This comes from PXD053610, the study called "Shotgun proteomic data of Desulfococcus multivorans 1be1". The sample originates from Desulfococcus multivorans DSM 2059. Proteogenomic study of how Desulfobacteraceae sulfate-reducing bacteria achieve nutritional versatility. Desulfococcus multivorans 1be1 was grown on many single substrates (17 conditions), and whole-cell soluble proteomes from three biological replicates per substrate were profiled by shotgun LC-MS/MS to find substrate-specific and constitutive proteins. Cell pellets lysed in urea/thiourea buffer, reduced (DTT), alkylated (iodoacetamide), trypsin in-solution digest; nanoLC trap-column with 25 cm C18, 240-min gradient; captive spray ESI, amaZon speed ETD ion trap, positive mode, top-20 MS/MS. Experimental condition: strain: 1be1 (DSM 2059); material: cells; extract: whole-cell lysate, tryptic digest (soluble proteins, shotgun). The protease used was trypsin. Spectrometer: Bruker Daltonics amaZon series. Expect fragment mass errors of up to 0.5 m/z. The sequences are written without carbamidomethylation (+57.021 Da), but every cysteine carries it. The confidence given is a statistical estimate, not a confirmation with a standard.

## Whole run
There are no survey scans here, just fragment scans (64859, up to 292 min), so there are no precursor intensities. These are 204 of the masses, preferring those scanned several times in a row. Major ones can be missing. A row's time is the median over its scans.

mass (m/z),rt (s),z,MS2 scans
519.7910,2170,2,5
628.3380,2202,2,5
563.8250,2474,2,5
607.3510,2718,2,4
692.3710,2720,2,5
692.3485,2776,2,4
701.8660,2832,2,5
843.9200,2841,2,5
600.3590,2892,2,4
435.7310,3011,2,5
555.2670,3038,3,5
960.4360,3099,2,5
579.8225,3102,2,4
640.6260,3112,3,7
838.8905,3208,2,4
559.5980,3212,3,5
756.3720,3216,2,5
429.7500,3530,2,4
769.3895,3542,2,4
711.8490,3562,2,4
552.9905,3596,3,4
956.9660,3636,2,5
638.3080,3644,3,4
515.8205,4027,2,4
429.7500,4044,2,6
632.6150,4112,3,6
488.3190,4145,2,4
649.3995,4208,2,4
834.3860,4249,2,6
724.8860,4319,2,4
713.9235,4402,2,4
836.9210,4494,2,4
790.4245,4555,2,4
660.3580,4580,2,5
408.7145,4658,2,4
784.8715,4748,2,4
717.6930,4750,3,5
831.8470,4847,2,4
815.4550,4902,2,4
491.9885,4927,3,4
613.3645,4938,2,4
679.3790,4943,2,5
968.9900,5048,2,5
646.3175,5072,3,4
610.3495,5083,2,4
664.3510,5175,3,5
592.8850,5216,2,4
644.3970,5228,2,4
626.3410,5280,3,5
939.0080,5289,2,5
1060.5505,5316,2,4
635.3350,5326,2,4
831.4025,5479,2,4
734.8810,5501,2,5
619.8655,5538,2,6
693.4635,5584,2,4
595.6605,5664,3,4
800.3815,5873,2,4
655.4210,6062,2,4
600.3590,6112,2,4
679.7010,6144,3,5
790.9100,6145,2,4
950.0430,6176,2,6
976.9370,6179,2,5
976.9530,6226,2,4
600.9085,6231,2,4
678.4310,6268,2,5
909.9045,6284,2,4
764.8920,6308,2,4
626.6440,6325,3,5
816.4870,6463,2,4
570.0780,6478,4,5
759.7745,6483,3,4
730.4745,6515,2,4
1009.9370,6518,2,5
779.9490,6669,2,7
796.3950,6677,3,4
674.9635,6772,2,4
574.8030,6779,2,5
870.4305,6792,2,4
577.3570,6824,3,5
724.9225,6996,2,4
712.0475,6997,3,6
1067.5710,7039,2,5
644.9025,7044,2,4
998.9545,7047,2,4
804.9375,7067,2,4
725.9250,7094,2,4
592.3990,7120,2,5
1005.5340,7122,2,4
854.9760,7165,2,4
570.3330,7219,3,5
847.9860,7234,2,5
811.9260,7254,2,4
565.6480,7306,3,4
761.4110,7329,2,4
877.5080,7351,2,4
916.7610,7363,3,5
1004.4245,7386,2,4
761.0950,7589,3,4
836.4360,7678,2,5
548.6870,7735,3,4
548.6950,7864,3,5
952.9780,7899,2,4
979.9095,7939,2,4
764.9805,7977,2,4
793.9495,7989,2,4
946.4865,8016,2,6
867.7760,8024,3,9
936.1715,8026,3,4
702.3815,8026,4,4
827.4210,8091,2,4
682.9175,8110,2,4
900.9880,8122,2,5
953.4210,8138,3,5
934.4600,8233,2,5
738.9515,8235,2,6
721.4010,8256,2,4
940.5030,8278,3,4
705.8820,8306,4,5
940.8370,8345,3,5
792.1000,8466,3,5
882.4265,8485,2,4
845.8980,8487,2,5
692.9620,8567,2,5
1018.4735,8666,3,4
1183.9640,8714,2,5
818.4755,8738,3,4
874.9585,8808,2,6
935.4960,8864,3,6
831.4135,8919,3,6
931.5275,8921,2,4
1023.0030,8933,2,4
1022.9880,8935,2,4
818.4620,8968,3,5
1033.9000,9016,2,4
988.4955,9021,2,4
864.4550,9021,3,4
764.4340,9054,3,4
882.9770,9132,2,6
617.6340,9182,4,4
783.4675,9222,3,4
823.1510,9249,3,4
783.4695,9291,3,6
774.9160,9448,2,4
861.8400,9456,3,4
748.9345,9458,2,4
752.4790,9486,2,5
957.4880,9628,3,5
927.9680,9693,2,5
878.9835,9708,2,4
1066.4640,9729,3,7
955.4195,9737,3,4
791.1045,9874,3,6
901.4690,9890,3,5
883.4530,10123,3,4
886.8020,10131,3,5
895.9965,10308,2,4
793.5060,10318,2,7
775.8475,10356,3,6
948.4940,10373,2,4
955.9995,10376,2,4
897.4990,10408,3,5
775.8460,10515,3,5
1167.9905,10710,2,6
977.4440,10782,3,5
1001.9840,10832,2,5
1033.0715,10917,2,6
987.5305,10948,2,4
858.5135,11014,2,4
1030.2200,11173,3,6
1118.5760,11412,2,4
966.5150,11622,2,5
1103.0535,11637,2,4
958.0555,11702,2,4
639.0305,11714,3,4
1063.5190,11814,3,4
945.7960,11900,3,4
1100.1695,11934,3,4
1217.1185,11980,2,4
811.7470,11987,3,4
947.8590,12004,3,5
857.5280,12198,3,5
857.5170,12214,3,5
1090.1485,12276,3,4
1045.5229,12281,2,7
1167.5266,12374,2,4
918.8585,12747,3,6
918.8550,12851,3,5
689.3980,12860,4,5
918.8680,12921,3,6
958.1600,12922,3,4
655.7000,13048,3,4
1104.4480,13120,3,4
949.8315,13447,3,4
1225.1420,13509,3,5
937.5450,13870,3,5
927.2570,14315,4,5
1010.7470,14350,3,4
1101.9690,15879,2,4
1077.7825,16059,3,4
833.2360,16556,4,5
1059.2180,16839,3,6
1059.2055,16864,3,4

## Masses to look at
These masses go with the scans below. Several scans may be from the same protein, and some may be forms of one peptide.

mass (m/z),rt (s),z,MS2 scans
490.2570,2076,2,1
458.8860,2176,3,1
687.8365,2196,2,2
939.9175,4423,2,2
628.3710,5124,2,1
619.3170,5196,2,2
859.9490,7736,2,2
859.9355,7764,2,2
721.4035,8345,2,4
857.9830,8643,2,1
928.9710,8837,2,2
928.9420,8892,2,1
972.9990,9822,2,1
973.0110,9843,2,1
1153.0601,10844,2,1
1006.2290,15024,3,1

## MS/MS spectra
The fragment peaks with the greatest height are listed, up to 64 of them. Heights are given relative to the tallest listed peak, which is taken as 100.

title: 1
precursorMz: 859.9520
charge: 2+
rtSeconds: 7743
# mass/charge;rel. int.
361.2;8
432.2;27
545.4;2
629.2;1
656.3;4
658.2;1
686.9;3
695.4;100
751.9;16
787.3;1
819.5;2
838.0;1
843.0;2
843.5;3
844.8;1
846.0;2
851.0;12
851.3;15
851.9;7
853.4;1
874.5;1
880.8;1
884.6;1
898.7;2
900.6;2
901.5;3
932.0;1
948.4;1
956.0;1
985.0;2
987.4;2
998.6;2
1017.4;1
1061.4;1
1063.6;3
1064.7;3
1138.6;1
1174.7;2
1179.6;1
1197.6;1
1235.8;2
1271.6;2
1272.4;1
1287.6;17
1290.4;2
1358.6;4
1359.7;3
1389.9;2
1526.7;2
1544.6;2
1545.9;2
Identified fragments: y3 (361.2); y4 (432.2); y5 (545.4); y9 (1063.6); y11 (1235.8); y13++ (695.4); y14++ (751.9); b7 (656.3); b12 (1287.6); b13 (1358.6); b15-H2O (1526.7); precursor-H2O++ (851.0); b13 M+1 (1359.7)
Suggested sequence: TDLPGGDYNQLIASVR (99%)

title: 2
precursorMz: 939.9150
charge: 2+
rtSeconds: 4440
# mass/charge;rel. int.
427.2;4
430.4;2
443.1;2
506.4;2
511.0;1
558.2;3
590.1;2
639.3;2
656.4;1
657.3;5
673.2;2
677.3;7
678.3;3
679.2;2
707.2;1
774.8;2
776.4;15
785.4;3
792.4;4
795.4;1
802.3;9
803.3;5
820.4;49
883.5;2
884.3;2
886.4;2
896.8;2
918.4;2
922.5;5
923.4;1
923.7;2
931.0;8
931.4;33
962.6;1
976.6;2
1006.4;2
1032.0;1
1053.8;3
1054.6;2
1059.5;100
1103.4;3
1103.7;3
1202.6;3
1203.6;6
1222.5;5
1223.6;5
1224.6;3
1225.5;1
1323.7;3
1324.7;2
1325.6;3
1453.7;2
Identified fragments: y5 (590.1); y6 (677.3); y7 (776.4); y10 (1059.5); y11 (1222.5); y12 (1323.7); b4 (427.2); b6 (657.3); b7 (820.4); b10 (1103.4); b11 (1202.6); b6-H2O (639.3); b7-H2O (802.3); a7 (792.4); precursor-H2O++ (931.0); y6 M+1 (678.3); y12 M+1 (1324.7)
Suggested sequence: IPTDETYPGEVSCTGPR (99%)

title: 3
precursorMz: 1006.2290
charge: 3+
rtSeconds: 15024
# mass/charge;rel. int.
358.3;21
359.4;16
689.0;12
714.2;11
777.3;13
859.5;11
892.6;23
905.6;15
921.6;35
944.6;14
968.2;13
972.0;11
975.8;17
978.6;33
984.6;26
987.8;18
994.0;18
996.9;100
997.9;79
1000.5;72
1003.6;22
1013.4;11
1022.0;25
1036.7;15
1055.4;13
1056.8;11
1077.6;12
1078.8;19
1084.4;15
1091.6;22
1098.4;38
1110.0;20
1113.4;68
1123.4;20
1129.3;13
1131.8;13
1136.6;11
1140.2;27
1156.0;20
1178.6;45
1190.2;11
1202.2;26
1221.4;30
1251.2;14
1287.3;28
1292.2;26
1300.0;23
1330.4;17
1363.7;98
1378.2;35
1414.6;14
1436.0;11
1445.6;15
Identified fragments: no assignments
Suggested sequence: unknown

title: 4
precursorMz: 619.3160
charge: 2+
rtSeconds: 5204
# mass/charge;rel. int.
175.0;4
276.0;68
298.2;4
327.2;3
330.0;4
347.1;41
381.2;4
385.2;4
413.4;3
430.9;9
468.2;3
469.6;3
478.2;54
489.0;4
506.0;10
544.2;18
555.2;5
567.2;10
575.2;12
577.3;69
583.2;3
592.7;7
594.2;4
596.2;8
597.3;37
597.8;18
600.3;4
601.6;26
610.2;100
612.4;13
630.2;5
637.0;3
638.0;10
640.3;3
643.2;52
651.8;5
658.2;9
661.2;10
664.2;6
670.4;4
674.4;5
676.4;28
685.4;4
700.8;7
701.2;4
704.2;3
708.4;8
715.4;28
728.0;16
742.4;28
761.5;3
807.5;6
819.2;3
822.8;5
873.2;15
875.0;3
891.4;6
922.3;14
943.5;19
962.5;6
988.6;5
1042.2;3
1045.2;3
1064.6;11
Identified fragments: y1 (175.0); y2 (276.0); y3 (347.1); y4 (478.2); y5 (577.3); y6 (676.4); y7 (807.5); y8 (922.3); b4 (430.9); b6 (661.2); b8 (891.4); b9 (962.5); y6-H2O (658.2); b3-H2O (298.2); b5-H2O (544.2); b6-H2O (643.2); b7-H2O (742.4); b8-H2O (873.2); precursor-H2O++ (610.2)
Suggested sequence: ESVDMVVMATR (99%)

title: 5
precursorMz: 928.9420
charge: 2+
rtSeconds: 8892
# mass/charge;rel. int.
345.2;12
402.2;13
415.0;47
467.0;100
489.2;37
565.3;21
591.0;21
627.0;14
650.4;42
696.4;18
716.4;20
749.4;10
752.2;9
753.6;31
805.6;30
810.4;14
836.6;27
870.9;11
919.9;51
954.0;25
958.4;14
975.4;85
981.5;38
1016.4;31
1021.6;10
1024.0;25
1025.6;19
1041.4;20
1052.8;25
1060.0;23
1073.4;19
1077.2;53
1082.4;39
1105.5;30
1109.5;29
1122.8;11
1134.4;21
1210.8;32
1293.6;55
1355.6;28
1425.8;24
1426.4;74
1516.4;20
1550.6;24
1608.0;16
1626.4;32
Identified fragments: y3 (345.2); y5 (489.2); y8 (836.6); y10 (1052.8); y11 (1109.5); y13 (1355.6); b8 (805.6); b10 (1021.6); b11 (1134.4); b14 (1425.8); b16-H2O (1608.0); precursor-H2O++ (919.9)
Suggested sequence: AEDSVFVGDTLFSGSIGR (90%)

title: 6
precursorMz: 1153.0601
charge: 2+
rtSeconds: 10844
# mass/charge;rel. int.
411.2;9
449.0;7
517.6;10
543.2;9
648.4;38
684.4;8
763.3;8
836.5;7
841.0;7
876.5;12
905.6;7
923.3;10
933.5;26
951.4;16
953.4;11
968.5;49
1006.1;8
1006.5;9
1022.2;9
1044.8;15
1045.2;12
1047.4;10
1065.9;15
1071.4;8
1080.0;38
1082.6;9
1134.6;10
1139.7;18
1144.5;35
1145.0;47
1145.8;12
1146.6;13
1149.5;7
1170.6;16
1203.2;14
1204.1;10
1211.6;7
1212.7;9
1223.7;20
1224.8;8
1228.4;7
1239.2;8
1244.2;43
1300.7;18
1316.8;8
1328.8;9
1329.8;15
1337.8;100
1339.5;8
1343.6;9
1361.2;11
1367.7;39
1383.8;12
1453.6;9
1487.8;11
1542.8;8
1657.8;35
Identified fragments: y6 (648.4); y7 (763.3); y8 (876.5); y11 (1223.7); y13 (1337.8); y17++ (905.6); y19++ (1006.1); b8 (968.5); b10 (1082.6); b12 (1316.8); b14 (1542.8); b15 (1657.8); b7-NH3 (836.5); b8-NH3 (951.4); y20++ or b20++ (1080.0); precursor-H2O++ (1144.5); precursor-NH3++ (1145.0); y11 M+1 (1224.8)
Suggested sequence: FFSNMLLDGGPHLIDMAVEAK (99%)

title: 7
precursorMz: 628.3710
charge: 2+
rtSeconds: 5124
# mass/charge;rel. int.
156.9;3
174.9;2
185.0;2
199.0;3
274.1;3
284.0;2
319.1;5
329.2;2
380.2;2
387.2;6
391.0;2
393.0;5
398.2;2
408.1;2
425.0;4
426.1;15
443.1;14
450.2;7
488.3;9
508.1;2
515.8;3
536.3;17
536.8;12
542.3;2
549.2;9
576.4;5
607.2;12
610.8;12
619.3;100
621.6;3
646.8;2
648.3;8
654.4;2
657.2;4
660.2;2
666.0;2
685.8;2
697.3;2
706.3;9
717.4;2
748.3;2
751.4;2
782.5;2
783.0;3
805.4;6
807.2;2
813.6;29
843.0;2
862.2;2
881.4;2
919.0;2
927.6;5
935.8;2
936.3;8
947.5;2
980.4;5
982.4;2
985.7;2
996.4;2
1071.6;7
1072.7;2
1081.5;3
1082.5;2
Identified fragments: y2 (274.1); y3 (387.2); y4 (488.3); y7 (813.6); y8 (927.6); y10 (1071.6); y10++ (536.3); b4 (329.2); b5 (443.1); b10 (982.4); b11 (1081.5); b5-NH3 (426.1); precursor-H2O++ (619.3); y10 M+1 (1072.7); b11 M+1 (1082.5)
Suggested sequence: ALSGNPDLTLVR (99%)

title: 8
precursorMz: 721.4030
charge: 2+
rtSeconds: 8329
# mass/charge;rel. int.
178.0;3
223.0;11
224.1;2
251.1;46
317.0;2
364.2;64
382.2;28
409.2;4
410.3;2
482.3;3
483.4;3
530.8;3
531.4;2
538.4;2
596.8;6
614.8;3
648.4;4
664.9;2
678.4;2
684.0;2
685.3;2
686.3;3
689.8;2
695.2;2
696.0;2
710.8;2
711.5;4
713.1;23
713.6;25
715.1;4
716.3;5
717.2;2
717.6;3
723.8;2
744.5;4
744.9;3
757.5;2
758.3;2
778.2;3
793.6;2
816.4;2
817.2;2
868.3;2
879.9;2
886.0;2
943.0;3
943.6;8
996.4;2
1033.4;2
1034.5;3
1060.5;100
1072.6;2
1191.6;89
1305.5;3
Identified fragments: no assignments
Suggested sequence: no peptide assigned

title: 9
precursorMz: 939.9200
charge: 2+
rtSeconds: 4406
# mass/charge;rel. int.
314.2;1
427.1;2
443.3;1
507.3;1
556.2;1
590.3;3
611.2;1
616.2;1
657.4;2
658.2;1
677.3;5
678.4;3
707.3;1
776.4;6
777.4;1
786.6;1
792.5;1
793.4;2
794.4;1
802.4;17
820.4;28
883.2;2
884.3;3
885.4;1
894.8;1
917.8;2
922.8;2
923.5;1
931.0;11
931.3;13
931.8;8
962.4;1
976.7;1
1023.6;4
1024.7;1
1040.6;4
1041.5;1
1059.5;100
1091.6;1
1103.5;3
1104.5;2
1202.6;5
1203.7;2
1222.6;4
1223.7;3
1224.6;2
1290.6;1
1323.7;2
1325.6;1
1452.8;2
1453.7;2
The same precursor as scan 2. Shared peaks include that scan's b7, b10, b11, y5, y6, y7, y10 and y11.
Identified fragments: y5 (590.3); y6 (677.3); y7 (776.4); y10 (1059.5); y11 (1222.6); b7 (820.4); b10 (1103.5); b11 (1202.6); b7-H2O (802.4); precursor-H2O++ (931.3); y7 M+1 (777.4); b10 M+1 (1104.5); b11 M+1 (1203.7); y11 M+1 (1223.7)
Suggested sequence: IPTDETYPGEVSCTGPR (99%)

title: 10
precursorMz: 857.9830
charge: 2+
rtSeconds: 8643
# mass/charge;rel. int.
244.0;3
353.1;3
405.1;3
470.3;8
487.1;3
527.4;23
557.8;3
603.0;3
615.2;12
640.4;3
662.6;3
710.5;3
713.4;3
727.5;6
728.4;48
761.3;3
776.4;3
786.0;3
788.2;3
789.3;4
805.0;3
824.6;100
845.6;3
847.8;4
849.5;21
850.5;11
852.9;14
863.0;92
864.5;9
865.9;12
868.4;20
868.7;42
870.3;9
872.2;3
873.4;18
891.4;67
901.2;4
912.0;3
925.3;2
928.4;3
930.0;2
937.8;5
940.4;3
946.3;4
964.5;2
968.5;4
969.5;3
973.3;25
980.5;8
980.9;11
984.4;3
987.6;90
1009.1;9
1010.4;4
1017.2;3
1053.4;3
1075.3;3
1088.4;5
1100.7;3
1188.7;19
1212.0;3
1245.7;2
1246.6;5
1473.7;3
Identified fragments: y4 (470.3); y5 (527.4); y6 (640.4); y7 (727.5); y8 (824.6); y9 (987.6); y10 (1100.7); y13 (1473.7); b5 (615.2); b6 (728.4); b7 (891.4); b10 (1188.7); b11 (1245.7); b3-H2O (353.1); b7-H2O (873.4)
Suggested sequence: LQEEDIYPSLGPLLK (99%)

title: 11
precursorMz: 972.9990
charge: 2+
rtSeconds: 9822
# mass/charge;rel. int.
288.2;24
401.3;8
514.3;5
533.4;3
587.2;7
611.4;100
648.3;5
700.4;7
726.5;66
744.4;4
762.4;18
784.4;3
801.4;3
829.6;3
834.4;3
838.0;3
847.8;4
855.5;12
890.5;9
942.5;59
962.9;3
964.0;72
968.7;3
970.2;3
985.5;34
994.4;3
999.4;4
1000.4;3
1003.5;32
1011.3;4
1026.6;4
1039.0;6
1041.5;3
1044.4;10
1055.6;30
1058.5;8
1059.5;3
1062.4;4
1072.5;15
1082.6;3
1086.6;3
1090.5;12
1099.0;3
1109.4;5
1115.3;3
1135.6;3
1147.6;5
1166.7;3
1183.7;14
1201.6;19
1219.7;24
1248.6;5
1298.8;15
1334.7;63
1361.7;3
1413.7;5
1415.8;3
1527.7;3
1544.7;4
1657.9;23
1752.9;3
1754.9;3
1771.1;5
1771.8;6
Identified fragments: y2 (288.2); y3 (401.3); y5 (611.4); y6 (726.5); y7 (855.5); y8 (942.5); y9 (1055.6); y10 (1183.7); y11 (1298.8); b7 (762.4); b8 (890.5); b9 (1003.5); b10 (1090.5); b11 (1219.7); b12 (1334.7); b14 (1544.7); b15 (1657.9); b16 (1771.1); y10-NH3 (1166.7); b7-H2O (744.4); b9-H2O (985.5); b10-H2O (1072.5); b11-H2O (1201.6); b14-NH3 (1527.7); b16-H2O (1752.9); precursor-H2O++ (964.0)
Suggested sequence: LGTFLDDQISEDPLIIR (99%)

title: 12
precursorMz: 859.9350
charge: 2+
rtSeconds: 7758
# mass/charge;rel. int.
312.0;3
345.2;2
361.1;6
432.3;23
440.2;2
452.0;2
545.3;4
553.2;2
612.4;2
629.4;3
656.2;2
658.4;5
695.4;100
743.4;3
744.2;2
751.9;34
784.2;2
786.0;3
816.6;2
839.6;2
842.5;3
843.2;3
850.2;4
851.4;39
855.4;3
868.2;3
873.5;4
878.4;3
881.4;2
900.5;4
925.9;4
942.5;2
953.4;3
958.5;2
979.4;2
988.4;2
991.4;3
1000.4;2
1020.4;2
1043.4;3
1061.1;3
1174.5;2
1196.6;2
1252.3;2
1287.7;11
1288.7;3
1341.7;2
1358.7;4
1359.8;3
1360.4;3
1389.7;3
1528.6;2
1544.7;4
Same precursor as scan 1 and at about the same time. The peaks in common include scan 1's b7, b12, b13, y3, y4, y5, y13++ and y14++.
Identified fragments: y3 (361.1); y4 (432.3); y5 (545.3); y6 (658.4); y8 (900.5); y13 (1389.7); y13++ (695.4); y14++ (751.9); b7 (656.2); b11 (1174.5); b12 (1287.7); b13 (1358.7); b15 (1544.7); b3-H2O (312.0); b10-H2O (1043.4); b13-NH3 (1341.7); b12 M+1 (1288.7); b13 M+1 (1359.8)
Suggested sequence: TDLPGGDYNQLIASVR (99%)

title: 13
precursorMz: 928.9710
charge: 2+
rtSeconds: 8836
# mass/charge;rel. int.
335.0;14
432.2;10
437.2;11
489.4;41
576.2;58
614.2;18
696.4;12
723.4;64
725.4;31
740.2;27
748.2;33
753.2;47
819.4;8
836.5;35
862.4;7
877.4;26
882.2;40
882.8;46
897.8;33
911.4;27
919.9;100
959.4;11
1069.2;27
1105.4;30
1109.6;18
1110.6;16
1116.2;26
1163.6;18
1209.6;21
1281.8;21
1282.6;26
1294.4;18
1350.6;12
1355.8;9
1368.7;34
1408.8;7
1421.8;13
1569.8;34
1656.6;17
Same precursor as scan 5. Recurring here: that scan's y5, y8, y11 and y13.
Identified fragments: y4 (432.2); y5 (489.4); y6 (576.2); y7 (723.4); y8 (836.5); y11 (1109.6); y13 (1355.8); y16 (1656.6); b7 (748.2); b12 (1281.8); b13 (1368.7); y8-NH3 (819.4); b13-H2O (1350.6); b14-NH3 (1408.8); precursor-H2O++ (919.9); y11 M+1 (1110.6)
Suggested sequence: AEDSVFVGDTLFSGSIGR (90%)

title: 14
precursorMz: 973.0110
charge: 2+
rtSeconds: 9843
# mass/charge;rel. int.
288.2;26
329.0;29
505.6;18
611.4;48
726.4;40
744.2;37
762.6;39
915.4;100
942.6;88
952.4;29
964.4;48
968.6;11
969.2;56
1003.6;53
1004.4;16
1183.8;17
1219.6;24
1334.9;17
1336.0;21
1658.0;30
The same precursor as scan 11 and at about the same time. The peaks in common include scan 11's b11, b12, b15, y2, y5, y6, y8 and y10.
Identified fragments: y2 (288.2); y5 (611.4); y6 (726.4); y8 (942.6); y10 (1183.8); b7 (762.6); b9 (1003.6); b11 (1219.6); b12 (1334.9); b15 (1658.0); precursor-H2O++ (964.4); b9 M+1 (1004.4)
Suggested sequence: LGTFLDDQISEDPLIIR (90%)

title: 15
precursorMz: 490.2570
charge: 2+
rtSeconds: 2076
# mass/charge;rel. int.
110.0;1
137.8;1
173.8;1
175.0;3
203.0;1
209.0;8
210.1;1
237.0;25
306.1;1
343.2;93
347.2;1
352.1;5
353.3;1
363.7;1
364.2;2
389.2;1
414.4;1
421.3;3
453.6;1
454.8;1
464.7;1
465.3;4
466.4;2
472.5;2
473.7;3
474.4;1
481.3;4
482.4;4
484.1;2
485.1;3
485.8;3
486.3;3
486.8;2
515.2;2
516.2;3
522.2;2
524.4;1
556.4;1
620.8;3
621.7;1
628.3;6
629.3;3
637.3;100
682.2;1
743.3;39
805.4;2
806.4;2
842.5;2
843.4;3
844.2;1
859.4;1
Identified fragments: y1 (175.0); y3 (343.2); y5 (515.2); y6 (628.3); y7 (743.3); b2 (237.0); b3 (352.1); b4 (465.3); b6 (637.3); a2 (209.0); precursor-H2O++ (481.3); b3 M+1 (353.3); y6 M+1 (629.3)
Suggested sequence: HVDIGDPAR (99%)

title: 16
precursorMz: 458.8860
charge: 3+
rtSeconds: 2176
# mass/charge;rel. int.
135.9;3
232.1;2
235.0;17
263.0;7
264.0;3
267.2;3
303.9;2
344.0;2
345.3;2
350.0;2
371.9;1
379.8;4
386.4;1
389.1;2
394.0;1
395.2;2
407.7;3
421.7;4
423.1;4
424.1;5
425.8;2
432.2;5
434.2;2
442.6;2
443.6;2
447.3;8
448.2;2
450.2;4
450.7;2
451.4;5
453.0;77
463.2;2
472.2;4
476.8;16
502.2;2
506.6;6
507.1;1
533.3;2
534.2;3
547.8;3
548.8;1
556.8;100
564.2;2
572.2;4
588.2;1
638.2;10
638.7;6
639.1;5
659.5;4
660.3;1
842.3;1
Identified fragments: y3 (345.3); y4 (432.2); y5++ (267.2); y8++ (379.8); y10++ (476.8); y11++ (556.8); y12++ (638.2); b2 (263.0); b3 (423.1); b8++ (421.7); b9++ (472.2); b11++ (572.2); a2 (235.0); a3 (395.2); precursor-H2O+++ (453.0); imm(Y) (135.9)
Suggested sequence: VYCGHGPATSIGR (99%)

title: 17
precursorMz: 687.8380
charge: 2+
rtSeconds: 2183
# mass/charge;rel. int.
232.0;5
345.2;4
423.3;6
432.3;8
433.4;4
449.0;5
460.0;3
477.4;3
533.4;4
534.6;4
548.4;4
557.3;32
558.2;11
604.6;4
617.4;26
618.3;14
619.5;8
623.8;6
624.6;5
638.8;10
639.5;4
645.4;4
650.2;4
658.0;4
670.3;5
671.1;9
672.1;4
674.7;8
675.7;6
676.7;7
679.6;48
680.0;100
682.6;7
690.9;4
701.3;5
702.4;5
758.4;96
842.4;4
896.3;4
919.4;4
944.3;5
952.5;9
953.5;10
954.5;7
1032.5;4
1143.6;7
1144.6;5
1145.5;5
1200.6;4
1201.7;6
The same neutral mass as scan 16, in a different charge state and at about the same time. Shared peaks include that scan's b3, y3 and y4.
Identified fragments: y2 (232.0); y3 (345.2); y4 (432.3); y5 (533.4); y7 (701.3); y8 (758.4); y10 (952.5); b3 (423.3); b5 (617.4); b8 (842.4); b11 (1143.6); b12 (1200.6); b5 M+1 (618.3); b11 M+1 (1144.6)
Suggested sequence: VYCGHGPATSIGR (99%)

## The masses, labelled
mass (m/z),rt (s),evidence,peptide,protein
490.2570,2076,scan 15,HVDIGDPAR,UspA domain-containing protein (S7TNM4)
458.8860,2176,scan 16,VYCGHGPATSIGR,Beta-lactamase domain protein (S7VDT5)
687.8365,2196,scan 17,VYCGHGPATSIGR,Beta-lactamase domain protein (S7VDT5)
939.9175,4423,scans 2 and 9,IPTDETYPGEVSCTGPR,NAD-dependent epimerase/dehydratase (S7TFN2)
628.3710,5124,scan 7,ALSGNPDLTLVR,NAD-dependent epimerase/dehydratase (S7TFN2)
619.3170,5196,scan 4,ESVDMVVMATR,UspA domain-containing protein (S7TNM4)
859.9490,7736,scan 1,TDLPGGDYNQLIASVR,Beta-lactamase domain protein (S7VDT5)
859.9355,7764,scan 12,TDLPGGDYNQLIASVR,Beta-lactamase domain protein (S7VDT5)
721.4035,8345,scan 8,unassigned,-
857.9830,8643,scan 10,LQEEDIYPSLGPLLK,Cupin 2 conserved barrel domain protein (S7V9D0)
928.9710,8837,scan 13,AEDSVFVGDTLFSGSIGR,Beta-lactamase domain protein (S7VDT5)
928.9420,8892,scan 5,AEDSVFVGDTLFSGSIGR,Beta-lactamase domain protein (S7VDT5)
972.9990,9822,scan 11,LGTFLDDQISEDPLIIR,Cupin 2 conserved barrel domain protein (S7V9D0)
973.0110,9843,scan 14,LGTFLDDQISEDPLIIR,Cupin 2 conserved barrel domain protein (S7V9D0)
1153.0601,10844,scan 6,FFSNMLLDGGPHLIDMAVEAK,DsrE family protein (S7TZQ4)
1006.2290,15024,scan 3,unassigned,-

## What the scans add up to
- Scans 1, 5, 12, 13, 16 and 17: 3 peptides of Beta-lactamase domain protein (dsmv_1596, S7VDT5). These scans cover residues 140-173 and 185-197 of its 206 residues.
- Scans 2, 7 and 9: 2 peptides of NAD-dependent epimerase/dehydratase (dsmv_0742, S7TFN2). These scans cover residues 96-107 and 187-203 of its 386 residues.
- Scans 4 and 15: 2 peptides of UspA domain-containing protein (dsmv_0177, S7TNM4). These scans cover residues 90-98 and 107-117 of its 152 residues.
- Scans 10, 11 and 14: 2 peptides of Cupin 2 conserved barrel domain protein (dsmv_1310, S7V9D0). These scans cover residues 38-52 and 61-77 of its 189 residues.